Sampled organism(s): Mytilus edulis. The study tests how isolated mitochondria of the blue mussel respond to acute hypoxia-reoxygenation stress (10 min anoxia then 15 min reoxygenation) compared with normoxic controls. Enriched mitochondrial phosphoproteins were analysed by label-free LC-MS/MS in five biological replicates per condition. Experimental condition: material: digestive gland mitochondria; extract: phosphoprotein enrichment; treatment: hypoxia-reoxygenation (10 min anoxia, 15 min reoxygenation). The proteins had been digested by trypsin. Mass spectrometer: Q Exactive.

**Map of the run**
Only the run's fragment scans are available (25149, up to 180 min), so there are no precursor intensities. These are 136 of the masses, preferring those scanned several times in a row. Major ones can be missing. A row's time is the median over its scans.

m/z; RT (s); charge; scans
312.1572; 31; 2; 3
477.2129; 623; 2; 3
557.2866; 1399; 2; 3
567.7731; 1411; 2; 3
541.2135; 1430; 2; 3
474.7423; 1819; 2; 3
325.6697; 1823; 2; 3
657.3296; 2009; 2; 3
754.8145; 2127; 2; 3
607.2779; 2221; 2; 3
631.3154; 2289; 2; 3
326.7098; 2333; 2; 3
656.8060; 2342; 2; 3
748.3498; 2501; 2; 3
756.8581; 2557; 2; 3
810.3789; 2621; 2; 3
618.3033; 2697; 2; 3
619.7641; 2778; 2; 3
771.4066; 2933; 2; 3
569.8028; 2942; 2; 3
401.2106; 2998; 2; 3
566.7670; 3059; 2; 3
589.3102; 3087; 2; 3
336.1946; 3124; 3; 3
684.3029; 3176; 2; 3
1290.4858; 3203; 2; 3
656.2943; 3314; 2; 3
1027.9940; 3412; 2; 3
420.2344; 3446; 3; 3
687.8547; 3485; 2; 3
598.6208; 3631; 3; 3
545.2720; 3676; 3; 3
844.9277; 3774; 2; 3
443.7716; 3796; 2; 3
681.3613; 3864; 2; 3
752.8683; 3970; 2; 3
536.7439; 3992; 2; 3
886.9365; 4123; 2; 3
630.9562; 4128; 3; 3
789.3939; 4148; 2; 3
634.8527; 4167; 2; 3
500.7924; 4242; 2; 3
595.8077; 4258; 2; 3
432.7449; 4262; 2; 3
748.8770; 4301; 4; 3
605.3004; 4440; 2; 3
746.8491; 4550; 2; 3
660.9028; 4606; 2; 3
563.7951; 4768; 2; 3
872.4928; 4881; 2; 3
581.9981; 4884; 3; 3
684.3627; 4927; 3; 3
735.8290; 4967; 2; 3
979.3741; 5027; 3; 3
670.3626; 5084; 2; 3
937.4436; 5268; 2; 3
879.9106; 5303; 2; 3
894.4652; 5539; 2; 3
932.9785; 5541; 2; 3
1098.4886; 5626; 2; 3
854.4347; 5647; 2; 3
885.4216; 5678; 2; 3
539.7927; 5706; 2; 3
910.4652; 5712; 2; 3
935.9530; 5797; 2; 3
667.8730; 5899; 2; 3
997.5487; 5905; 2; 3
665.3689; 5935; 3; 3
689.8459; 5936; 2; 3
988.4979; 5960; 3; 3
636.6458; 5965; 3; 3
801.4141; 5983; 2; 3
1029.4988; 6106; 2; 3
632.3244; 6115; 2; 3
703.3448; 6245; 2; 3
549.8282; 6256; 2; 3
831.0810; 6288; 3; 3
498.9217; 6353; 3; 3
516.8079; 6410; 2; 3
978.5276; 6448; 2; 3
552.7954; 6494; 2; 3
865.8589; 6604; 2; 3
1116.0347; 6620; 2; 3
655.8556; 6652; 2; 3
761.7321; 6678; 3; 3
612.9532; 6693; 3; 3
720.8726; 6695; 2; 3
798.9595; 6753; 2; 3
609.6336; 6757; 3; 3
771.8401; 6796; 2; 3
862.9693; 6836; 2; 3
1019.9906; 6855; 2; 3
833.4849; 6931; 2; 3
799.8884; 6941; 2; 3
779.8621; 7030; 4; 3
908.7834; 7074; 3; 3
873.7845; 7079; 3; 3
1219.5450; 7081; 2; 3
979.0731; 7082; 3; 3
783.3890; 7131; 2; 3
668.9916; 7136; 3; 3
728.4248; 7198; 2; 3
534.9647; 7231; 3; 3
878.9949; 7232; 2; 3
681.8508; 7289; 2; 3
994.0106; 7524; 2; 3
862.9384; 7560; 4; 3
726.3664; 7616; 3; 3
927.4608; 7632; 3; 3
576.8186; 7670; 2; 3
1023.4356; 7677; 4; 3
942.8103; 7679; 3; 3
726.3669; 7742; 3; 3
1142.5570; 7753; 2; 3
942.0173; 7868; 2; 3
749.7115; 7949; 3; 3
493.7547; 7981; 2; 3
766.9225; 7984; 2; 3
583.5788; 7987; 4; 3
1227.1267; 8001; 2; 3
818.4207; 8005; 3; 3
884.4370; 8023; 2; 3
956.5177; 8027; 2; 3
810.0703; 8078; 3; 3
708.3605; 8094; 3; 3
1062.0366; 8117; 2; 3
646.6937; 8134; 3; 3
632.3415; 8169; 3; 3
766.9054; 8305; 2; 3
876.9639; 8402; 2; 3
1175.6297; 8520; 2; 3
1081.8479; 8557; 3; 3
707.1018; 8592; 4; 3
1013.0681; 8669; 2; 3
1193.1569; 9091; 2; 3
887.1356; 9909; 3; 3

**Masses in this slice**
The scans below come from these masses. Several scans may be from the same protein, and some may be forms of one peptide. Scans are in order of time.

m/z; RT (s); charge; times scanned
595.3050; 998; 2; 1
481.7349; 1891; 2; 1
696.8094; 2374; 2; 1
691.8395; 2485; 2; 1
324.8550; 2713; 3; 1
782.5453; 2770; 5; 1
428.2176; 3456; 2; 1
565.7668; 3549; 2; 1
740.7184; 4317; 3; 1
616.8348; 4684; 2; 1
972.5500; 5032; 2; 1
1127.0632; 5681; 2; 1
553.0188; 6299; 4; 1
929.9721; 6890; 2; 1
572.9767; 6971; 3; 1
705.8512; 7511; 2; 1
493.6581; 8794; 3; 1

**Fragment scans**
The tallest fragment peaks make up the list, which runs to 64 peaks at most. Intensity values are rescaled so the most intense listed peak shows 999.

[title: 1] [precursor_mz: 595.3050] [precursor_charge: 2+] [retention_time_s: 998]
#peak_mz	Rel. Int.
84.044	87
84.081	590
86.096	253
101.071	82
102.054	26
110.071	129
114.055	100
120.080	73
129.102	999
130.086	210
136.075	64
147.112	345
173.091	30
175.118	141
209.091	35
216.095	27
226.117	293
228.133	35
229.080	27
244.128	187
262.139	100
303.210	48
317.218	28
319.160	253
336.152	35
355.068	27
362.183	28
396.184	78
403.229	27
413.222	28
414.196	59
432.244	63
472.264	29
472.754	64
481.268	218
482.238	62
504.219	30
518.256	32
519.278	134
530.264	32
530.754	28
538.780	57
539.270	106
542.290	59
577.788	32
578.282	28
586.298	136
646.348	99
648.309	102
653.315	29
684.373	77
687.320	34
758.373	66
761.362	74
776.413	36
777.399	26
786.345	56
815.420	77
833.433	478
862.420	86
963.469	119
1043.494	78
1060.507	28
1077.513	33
Putative peptide: (+42.01)-ADKGKESIGDK
Confidence in the match: 0.99
Peak identities:
y1-H2O	129.102
imm K-NH3	84.081
y8	833.433
y1	147.112
imm L/I	86.096
y3	319.160
y9²⁺	481.268
y1-NH3	130.086
y2-H2O	244.128
parent-H2O²⁺	586.298
y5	519.278
y2	262.139
b1	114.055
imm E-H2O	84.044
b4-H2O	396.184
b10	1043.494
y8-H2O	815.420
y9-NH3²⁺	472.754
y4	432.244
b5	542.290
b4	414.196
y10²⁺	538.780
y7	776.413
y10-NH3²⁺	530.264
y9-H2O²⁺	472.264
b2	229.080
imm E	102.054

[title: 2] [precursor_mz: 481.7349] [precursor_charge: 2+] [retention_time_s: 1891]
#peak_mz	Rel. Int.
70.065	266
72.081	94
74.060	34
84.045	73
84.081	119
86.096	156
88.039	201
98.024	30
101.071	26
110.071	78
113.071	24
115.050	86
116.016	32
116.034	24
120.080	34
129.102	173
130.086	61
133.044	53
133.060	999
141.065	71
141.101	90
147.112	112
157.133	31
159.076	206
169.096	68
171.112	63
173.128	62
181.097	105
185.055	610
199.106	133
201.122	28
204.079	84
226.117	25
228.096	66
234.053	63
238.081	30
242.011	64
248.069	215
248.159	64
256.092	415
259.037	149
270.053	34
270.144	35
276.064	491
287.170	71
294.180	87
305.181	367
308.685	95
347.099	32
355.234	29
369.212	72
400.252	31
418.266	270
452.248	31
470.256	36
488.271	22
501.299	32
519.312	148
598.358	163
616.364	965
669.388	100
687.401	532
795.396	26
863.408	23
Putative peptide: DC(+57.02)APTIGTK
Confidence in the match: 0.99
Peak identities:
y6	616.364
y7	687.401
b2	276.064
y3	305.181
y4	418.266
imm P	70.065
a2	248.069
internal GT	159.076
a1	88.039
y1-H2O	129.102
y6-H2O	598.358
imm L/I	86.096
y5	519.312
internal PT	199.106
imm K-NH3	84.081
y1	147.112
internal PT-H2O	181.097
y7-H2O	669.388
y6²⁺	308.685
internal AP-CO	141.101
internal PTIG	369.212
y3-H2O	287.170
internal GT-H2O	141.065
internal AP	169.096
y2	248.159
internal IG	171.112
y1-NH3	130.086
imm C(cam)	133.044
internal PTIGT	470.256
internal APT	270.144
imm T	74.060
b3	347.099
y5-H2O	501.299
y4-H2O	400.252
y4-NH3²⁺	201.122

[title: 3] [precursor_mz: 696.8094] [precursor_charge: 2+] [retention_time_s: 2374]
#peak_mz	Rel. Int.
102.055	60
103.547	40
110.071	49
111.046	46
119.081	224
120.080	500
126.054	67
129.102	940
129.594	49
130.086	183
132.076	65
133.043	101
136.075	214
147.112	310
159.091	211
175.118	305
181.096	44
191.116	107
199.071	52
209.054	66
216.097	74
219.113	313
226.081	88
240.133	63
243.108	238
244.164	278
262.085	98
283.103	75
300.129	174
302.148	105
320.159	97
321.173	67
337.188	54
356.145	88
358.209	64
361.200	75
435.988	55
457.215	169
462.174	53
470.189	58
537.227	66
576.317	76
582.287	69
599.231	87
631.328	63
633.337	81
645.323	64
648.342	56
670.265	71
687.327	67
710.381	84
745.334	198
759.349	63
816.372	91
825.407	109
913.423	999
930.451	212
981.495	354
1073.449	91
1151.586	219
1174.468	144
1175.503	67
Putative peptide: FATC(+57.02)PEENEAPK
Confidence in the match: 0.99
Peak identities:
y8	913.423
y1-H2O	129.102
imm F	120.080
b2	219.113
y1	147.112
y2	244.164
y1-NH3	130.086
y8²⁺	457.215
a2	191.116
b3-H2O	302.148
imm C(cam)	133.043
b3	320.159
y9	1073.449
y7	816.372
internal PEE	356.145
internal PEENE	599.231
internal PEENEA	670.265
y6	687.327
y9²⁺	537.227
imm E	102.055
internal PEEN	470.189
b4-H2O	462.174

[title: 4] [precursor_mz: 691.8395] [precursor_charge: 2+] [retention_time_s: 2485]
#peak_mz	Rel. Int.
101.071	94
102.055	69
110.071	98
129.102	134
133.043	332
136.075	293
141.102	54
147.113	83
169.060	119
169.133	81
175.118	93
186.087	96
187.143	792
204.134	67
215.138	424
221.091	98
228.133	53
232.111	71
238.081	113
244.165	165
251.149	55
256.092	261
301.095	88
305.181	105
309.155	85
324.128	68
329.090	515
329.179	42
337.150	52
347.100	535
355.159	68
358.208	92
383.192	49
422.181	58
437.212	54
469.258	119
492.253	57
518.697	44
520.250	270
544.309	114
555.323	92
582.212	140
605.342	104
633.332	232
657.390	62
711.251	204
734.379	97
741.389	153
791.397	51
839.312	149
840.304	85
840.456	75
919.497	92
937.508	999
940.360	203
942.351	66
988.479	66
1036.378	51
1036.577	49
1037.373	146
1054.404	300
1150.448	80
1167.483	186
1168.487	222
Putative peptide: EGC(+57.02)VPVGEHITGK
Confidence in the match: 0.99
Peak identities:
y9	937.508
b3	347.100
b3-H2O	329.090
imm C(cam)	133.043
internal PVGEH	520.250
internal PVGEHI	633.332
y7	741.389
y1-H2O	129.102
b2-H2O	169.060
y9²⁺	469.258
y3	305.181
imm H	110.071
y5	555.323
y9-H2O	919.497
y1	147.113
y8	840.456
a1	102.055
internal GEH	324.128
y2	204.134
internal GEHI	437.212
y10	1036.577
internal PVGE	383.192
Probably co-isolated: TLLNTQEC(+57.02)C(+57.02)SR, charge 2, m/z 691.31; its peaks: y1 175.118, b2 215.138, y3 422.181, y4 582.212, y5 711.251, y6 839.312, y7 940.360, y8 1054.404, y9 1167.483

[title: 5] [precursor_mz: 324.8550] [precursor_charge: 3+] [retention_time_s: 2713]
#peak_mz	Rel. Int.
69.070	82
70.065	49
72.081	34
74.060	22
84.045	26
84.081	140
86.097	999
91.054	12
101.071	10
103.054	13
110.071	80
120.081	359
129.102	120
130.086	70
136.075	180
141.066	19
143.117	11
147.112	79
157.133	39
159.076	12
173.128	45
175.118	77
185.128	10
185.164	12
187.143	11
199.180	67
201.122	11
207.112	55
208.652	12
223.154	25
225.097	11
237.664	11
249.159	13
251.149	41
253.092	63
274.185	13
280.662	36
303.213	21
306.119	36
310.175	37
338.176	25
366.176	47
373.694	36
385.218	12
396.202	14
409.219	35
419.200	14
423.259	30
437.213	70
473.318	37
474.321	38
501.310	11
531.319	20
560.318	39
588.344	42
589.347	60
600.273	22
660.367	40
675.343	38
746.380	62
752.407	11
Putative peptide: IIADHLYK
Confidence in the match: 0.99
Peak identities:
imm L/I	86.097
imm Y	136.075
imm K-NH3	84.081
y1-H2O	129.102
imm H	110.071
y1	147.112
y1-NH3	130.086
internal IADH	437.213
a2	199.180
internal DH	253.092
y6	746.380
internal DHL	366.176
internal HL	251.149
internal IA-CO	157.133
y4	560.318
y5	675.343
y2	310.175
y6²⁺	373.694
y4²⁺	280.662
y3	423.259
y5²⁺	338.176
internal HL-CO	223.154
y1²⁺	74.060
internal DH-CO	225.097
internal IA	185.128

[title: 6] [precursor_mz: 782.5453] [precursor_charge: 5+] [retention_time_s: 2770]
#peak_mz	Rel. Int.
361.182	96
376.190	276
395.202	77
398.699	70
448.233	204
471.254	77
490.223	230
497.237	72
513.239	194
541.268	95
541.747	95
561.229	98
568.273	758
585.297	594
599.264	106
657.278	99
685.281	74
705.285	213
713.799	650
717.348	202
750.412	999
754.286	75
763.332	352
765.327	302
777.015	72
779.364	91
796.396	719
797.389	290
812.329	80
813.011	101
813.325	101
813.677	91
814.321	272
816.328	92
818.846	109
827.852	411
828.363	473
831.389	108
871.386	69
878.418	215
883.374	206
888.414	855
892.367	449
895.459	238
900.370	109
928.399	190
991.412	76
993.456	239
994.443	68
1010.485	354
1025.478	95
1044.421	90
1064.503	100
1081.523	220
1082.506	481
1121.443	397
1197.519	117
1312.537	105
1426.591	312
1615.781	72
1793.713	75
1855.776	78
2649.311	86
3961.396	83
Putative peptide: KLDNNPNVDAQEDQKDNNAEEVNDDGHGNQVEDAR picked at isotope +2
Confidence in the match: 0.65
Other possibilities: KLDNNPNVDAQEDQKDN(+0.98)NAEEVNDDGHGNQVEDAR picked at isotope +1 [0.15]; KLDNNPNVDAQEDQKDNN(+0.98)AEEVNDDGHGNQVEDAR picked at isotope +1 [0.10]
Either deamidation, or the instrument picked a heavier isotope.
Peak identities, taking the likeliest candidate:
y8	888.414
b5-NH3	568.273
b7	796.396
y13²⁺	713.799
b5	585.297
y16²⁺	892.367
y15²⁺	827.852
b9	1010.485
y14²⁺	763.332
y13	1426.591
b9-NH3	993.456
b8	895.459
y4	490.223
b10	1081.523
y13-NH3²⁺	705.285
y16-H2O²⁺	883.374
b8²⁺	448.233
y6	717.348
y9²⁺	513.239
y11	1197.519
y15-H2O²⁺	818.846
y7	831.389
y11²⁺	599.264
y12	1312.537
b10-NH3	1064.503
y3	361.182
y10²⁺	541.747
y9	1025.478
b10²⁺	541.268
b7-NH3	779.364
b4	471.254
b9-NH3²⁺	497.237
b7²⁺	398.699
y8-NH3	871.386

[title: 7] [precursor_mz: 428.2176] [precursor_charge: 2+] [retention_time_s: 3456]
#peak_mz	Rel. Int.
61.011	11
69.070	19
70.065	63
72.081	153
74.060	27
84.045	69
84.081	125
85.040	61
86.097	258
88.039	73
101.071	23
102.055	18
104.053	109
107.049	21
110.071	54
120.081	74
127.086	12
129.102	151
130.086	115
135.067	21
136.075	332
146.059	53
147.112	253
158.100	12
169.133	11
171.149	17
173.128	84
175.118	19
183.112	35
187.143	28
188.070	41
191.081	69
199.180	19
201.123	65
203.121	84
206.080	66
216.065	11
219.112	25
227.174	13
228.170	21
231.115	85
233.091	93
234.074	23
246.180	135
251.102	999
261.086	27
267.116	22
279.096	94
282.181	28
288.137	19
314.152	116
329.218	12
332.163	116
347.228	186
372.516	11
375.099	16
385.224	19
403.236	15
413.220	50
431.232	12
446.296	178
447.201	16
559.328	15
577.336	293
Putative peptide: DYMVTVK
Confidence in the match: 0.99
Peak identities:
a2	251.102
imm Y	136.075
y5	577.336
y1	147.112
y3	347.228
y4	446.296
imm V	72.081
y1-H2O	129.102
y2	246.180
imm K-NH3	84.081
internal MVT	332.163
internal MVT-H2O	314.152
y1-NH3	130.086
imm M	104.053
b2	279.096
internal MV	231.115
internal VT-CO	173.128
internal MV-CO	203.121
a1	88.039
internal VT	201.123
internal VT-H2O	183.112
imm T	74.060
b2-H2O	261.086
y2-H2O	228.170
y5-H2O	559.328
internal MVTV	431.232
y3-H2O	329.218

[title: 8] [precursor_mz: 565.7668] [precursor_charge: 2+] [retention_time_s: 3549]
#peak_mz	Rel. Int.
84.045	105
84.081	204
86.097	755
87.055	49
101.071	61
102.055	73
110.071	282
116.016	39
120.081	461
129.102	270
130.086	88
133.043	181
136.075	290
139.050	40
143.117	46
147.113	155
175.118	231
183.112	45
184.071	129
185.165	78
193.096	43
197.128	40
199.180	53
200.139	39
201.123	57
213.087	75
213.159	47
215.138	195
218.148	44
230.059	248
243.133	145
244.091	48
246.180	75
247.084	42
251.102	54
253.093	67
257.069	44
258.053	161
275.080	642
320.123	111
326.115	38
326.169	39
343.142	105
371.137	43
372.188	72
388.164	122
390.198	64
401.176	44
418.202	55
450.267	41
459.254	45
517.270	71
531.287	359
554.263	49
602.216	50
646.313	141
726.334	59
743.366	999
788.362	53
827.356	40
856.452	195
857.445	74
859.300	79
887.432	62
Putative peptide: C(+57.02)NLPDLNER
Confidence in the match: 0.99
Peak identities:
y6	743.366
imm L/I	86.097
b2	275.080
y4	531.287
y1	175.118
y7	856.452
a1	133.043
b2-NH3	258.053
y5	646.313
b3	388.164
imm E-H2O	84.045
internal PD	213.087
imm E	102.055
y6²⁺	372.188
y6-NH3	726.334
y3	418.202
imm N	87.055
internal NE	244.091
y3-NH3	401.176
b2-H2O	257.069
b3-NH3	371.137
a2	247.084
internal LPD	326.169

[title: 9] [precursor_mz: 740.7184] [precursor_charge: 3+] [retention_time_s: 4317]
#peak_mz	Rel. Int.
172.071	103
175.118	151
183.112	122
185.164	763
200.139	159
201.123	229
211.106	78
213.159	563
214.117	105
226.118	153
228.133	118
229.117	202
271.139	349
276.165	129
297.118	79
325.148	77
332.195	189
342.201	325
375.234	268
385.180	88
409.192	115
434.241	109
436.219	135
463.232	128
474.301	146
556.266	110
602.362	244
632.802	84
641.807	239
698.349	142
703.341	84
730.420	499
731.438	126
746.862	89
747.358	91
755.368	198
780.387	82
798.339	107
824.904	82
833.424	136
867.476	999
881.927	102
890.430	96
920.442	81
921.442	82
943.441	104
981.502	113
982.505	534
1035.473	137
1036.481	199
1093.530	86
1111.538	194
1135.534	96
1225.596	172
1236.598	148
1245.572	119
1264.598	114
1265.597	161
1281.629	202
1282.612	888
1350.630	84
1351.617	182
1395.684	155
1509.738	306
Putative peptide: no reliable match

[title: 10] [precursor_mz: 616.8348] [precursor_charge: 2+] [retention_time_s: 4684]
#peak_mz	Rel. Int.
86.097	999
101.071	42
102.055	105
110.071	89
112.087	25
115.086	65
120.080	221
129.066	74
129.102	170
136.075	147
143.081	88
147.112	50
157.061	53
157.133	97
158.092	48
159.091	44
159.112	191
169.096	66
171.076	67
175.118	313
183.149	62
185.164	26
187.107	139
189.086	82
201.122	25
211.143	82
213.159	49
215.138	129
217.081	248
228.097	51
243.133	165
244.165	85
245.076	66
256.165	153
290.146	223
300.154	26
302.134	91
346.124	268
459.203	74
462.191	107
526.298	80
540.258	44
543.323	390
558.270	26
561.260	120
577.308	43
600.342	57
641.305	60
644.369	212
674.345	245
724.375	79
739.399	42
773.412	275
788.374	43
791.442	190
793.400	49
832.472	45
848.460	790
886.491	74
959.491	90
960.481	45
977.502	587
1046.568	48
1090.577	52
Putative peptide: AAIEGFTPASIR
Confidence in the match: 0.99
Peak identities:
imm L/I	86.097
y8	848.460
y9	977.502
y5	543.323
y1	175.118
imm F	120.080
y6	644.369
y7	791.442
internal IE	243.133
b3	256.165
internal IE-CO	215.138
imm E	102.055
y9-H2O	959.491
b2	143.081
y5-NH3	526.298
internal PA	169.096
a2	115.086
y10	1090.577
y1-NH3	158.092
y9-NH3	960.481
internal IEG	300.154
imm R-NH3	112.087
internal SI	201.122

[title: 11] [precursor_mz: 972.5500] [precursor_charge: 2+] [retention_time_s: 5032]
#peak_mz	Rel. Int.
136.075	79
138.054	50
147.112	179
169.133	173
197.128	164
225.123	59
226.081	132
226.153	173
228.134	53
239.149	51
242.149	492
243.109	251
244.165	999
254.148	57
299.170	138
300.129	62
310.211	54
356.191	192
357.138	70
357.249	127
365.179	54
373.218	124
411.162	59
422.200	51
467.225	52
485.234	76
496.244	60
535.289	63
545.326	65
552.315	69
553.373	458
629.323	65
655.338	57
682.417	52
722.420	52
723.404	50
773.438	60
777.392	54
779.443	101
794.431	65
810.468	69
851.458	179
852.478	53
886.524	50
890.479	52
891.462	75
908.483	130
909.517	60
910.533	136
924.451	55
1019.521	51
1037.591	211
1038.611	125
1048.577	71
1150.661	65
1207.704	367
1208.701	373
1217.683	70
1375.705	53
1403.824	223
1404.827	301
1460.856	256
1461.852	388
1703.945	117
Putative peptide: IQNQGPVGLQVQEPVIPK
Confidence in the match: 0.99
Peak identities:
y2	244.165
b2	242.149
y5	553.373
y14 13C	1461.852
y11 13C	1208.701
y11	1207.704
y13 13C	1404.827
y14	1460.856
internal QN	243.109
y13	1403.824
y9	1037.591
b3	356.191
y1	147.112
y2-H2O	226.153
internal PV-CO	169.133
internal PV	197.128
internal GLQ	299.170
y3	357.249
internal QVQE	485.234
y7	810.468
y10	1150.661
b8	794.431
internal NQG	300.129
b2-NH3	225.123
internal GPV	254.148
internal PVI	310.211
b8-NH3	777.392
internal QV	228.134
y6	682.417
y14-NH3²⁺	722.420
b4-NH3	467.225
b9-NH3	890.479

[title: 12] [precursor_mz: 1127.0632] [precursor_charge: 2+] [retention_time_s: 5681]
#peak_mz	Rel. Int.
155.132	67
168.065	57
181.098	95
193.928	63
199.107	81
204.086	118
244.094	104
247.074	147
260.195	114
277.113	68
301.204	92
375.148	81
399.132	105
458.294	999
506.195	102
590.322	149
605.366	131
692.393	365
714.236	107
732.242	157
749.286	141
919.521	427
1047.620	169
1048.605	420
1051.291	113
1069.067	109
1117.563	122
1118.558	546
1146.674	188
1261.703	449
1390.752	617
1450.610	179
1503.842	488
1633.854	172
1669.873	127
Putative peptide: no confident match

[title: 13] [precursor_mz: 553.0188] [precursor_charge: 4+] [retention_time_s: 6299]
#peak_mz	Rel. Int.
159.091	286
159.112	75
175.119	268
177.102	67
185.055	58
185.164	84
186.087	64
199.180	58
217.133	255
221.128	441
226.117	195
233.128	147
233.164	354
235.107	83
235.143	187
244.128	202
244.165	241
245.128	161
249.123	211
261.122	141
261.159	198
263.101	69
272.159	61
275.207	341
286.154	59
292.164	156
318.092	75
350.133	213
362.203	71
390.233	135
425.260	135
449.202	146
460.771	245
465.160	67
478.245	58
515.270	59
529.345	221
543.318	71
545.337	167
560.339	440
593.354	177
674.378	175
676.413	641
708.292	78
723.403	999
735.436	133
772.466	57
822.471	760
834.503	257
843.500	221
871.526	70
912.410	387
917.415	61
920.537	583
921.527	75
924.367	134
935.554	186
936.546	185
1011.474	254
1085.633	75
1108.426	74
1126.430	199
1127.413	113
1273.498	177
Putative peptide: no confident match

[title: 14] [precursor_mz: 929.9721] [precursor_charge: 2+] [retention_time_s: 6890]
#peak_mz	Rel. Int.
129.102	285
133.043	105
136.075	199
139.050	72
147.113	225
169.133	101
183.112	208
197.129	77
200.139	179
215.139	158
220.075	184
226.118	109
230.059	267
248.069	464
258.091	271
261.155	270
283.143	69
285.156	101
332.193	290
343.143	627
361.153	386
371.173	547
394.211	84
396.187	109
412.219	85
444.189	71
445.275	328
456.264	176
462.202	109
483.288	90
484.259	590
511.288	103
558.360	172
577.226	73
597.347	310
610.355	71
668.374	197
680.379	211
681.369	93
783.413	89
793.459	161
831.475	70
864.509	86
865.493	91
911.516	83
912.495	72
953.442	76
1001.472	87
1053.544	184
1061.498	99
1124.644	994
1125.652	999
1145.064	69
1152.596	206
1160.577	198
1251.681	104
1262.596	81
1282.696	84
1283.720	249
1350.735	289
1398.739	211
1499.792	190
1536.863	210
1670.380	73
Putative peptide: C(+57.02)SLTDGTPVPC(+57.02)LLLANK
Confidence in the match: 0.99
Peak identities:
y10 13C	1125.652
y10	1124.644
b3-H2O	343.143
internal PC(+57.02)LL	484.259
internal PC(+57.02)L	371.173
b2	248.069
b3	361.153
y4	445.275
y3	332.193
y1-H2O	129.102
y2	261.155
b2-H2O	230.059
y1	147.113
internal PVPC(+57.02)LL	680.379
internal PC(+57.02)LLLA	668.374
a2	220.075
y5	558.360
b4	462.202
a1	133.043
b5	577.226
b4-H2O	444.189
y7	831.475

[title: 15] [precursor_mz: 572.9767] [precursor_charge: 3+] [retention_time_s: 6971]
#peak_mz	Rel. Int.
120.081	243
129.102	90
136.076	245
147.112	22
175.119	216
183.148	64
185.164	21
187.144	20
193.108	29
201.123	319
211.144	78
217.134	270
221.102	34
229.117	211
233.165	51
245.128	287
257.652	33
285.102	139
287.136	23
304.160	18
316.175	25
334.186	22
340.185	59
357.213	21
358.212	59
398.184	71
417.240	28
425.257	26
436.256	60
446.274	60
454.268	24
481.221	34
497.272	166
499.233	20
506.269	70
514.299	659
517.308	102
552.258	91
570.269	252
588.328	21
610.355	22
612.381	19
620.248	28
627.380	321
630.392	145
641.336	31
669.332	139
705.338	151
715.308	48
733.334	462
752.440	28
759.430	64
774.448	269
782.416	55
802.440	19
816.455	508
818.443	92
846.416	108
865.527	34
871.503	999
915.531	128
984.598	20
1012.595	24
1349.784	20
Putative peptide: HM(+15.99)ITAYIPFLPLER
Confidence in the match: 0.99
Peak identities:
y7	871.503
y4	514.299
b6	733.334
y5	627.380
internal PF	245.128
internal PF-CO	217.134
y6	774.448
b5	570.269
imm Y	136.076
imm F	120.081
y1	175.119
y4-NH3	497.272
a6	705.338
b2	285.102
b6-CH4SO	669.332
b7	846.416
b5-H2O	552.258
internal IP	211.144
b3	398.184
b5-CH4SO	506.269
internal IP-CO	183.148
y7²⁺	436.256
internal PLE	340.185
internal IPF	358.212
b7-CH4SO	782.416
b4-H2O	481.221
b2-CH4SO	221.102
y4²⁺	257.652
y3	417.240
y2-NH3	287.136
b3-CH4SO	334.186
y5-NH3	610.355
b4	499.233
y2	304.160

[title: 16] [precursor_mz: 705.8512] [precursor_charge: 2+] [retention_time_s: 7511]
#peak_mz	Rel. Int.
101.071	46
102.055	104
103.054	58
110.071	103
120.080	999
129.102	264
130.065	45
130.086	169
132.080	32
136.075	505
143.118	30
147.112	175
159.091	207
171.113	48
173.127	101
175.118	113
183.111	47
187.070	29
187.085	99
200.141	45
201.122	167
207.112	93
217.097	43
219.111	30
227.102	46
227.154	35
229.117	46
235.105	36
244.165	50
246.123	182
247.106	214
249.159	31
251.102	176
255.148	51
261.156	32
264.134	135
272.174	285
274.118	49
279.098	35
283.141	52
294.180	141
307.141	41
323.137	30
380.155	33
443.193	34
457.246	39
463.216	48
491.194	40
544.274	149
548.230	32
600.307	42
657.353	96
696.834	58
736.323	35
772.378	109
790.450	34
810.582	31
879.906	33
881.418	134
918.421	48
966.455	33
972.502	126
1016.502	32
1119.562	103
Putative peptide: QYFSLDISYFK
Confidence in the match: 0.99
Peak identities:
imm F	120.080
imm Y	136.075
y1-H2O	129.102
internal SY	251.102
y1	147.112
y1-NH3	130.086
internal SL	201.122
y4	544.274
y2	294.180
a2	264.134
y8	972.502
y6	772.378
y9	1119.562
internal SL-CO	173.127
y5	657.353
internal FS-CO	207.112
parent-H2O²⁺	696.834
b2-H2O	274.118
internal FSLD	463.216
internal SL-H2O	183.111
a1	101.071
internal LD	229.117
internal FS-H2O	217.097
y3	457.246
internal FS	235.105
b6-H2O	736.323

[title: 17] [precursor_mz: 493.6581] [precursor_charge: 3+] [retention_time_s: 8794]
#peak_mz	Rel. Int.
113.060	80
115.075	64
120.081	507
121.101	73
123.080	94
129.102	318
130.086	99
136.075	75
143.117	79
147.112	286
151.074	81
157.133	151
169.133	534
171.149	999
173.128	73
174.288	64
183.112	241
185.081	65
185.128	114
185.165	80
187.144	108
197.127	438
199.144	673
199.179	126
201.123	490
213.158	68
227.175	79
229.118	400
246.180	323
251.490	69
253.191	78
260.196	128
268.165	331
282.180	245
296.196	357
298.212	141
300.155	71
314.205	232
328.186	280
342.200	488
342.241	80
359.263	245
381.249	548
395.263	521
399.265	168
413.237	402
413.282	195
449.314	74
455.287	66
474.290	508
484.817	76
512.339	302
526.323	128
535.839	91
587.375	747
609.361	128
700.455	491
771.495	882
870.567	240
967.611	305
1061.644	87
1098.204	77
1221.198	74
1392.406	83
Putative peptide: VVVTLPVALIDLVK
Confidence in the match: 0.99
Peak identities:
a2	171.149
y7	771.495
y5	587.375
b2	199.144
b4-H2O	381.249
internal PV-CO	169.133
y4	474.290
y6	700.455
internal VT	201.123
internal LID	342.200
internal PV	197.127
internal ALID	413.237
internal ID	229.118
internal VTL-H2O	296.196
internal PVA	268.165
y2	246.180
y1-H2O	129.102
y9	967.611
b5	512.339
y1	147.112
internal DLV	328.186
y3	359.263
internal VT-H2O	183.112
y8	870.567
internal VTL	314.205
b4	399.265
internal AL-CO	157.133
b3	298.212
internal PVALID	609.361
internal LI-CO	199.179
internal AL	185.128
y1-NH3	130.086
internal LV-CO	185.165
y3-NH3	342.241
internal LI	227.175
internal VT-CO	173.128
internal LV	213.158
internal LIDL	455.287

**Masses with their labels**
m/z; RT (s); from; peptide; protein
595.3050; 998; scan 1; (+42.01)-ADKGKESIGDK; ATP1B (A0A8S3V676)
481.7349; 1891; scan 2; DC(+57.02)APTIGTK; ATP1B (A0A8S3V676)
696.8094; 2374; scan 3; FATC(+57.02)PEENEAPK; glutamate carboxypeptidase II (A0A8S3TTS9)
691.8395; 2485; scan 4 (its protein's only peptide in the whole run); EGC(+57.02)VPVGEHITGK; Uncharacterized protein (A0A8S3SFH6) (rests on one peptide)
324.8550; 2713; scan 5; IIADHLYK; Torsin (A0A8S3V417)
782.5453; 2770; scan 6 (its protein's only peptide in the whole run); KLDNNPNVDAQEDQKDNNAEEVNDDGHGNQVEDAR picked at isotope +2 (uncertain); Uncharacterized protein (A0A8S3Q7S3) (rests on one peptide)
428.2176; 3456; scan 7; DYMVTVK; ATP1B (A0A8S3V676)
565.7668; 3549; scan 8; C(+57.02)NLPDLNER; Peroxisomal ATPase PEX1 (A0A8S3SNT2)
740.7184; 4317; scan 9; not assigned; -
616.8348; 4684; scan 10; AAIEGFTPASIR; Peroxisomal ATPase PEX1 (A0A8S3SNT2)
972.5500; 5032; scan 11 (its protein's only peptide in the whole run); IQNQGPVGLQVQEPVIPK; Uncharacterized protein (A0A8S3Q7S3) (rests on one peptide)
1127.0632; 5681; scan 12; not assigned; -
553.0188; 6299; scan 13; not assigned; -
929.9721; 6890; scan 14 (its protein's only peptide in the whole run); C(+57.02)SLTDGTPVPC(+57.02)LLLANK; Ras-related protein Rab (A0A8S3QP68) (rests on one peptide)
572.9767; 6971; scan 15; HM(+15.99)ITAYIPFLPLER; Torsin (A0A8S3V417)
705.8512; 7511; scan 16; QYFSLDISYFK; COP9 signalosome complex subunit 5 (A0A8S3V759)
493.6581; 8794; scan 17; VVVTLPVALIDLVK; Uncharacterized protein (A0A8S3QZ54)

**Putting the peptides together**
- Scans 1, 2 and 7: 3 peptides of ATP1B (MEDL_63627, A0A8S3V676). These scans cover residues 2-12, 156-164 and 209-215 of its 226 residues.
- Scans 5 and 15: 2 peptides of Torsin (MEDL_64158, A0A8S3V417). These scans cover residues 119-126 and 266-279 of its 343 residues.
- Scans 6 and 11: 2 peptides of Uncharacterized protein (MEDL_8037, A0A8S3Q7S3). These scans cover residues 396-413 and 423-457 of its 491 residues.
- Scans 8 and 10: 2 peptides of Peroxisomal ATPase PEX1 (MEDL_33243, A0A8S3SNT2). These scans cover residues 873-884 and 1062-1070 of its 1286 residues.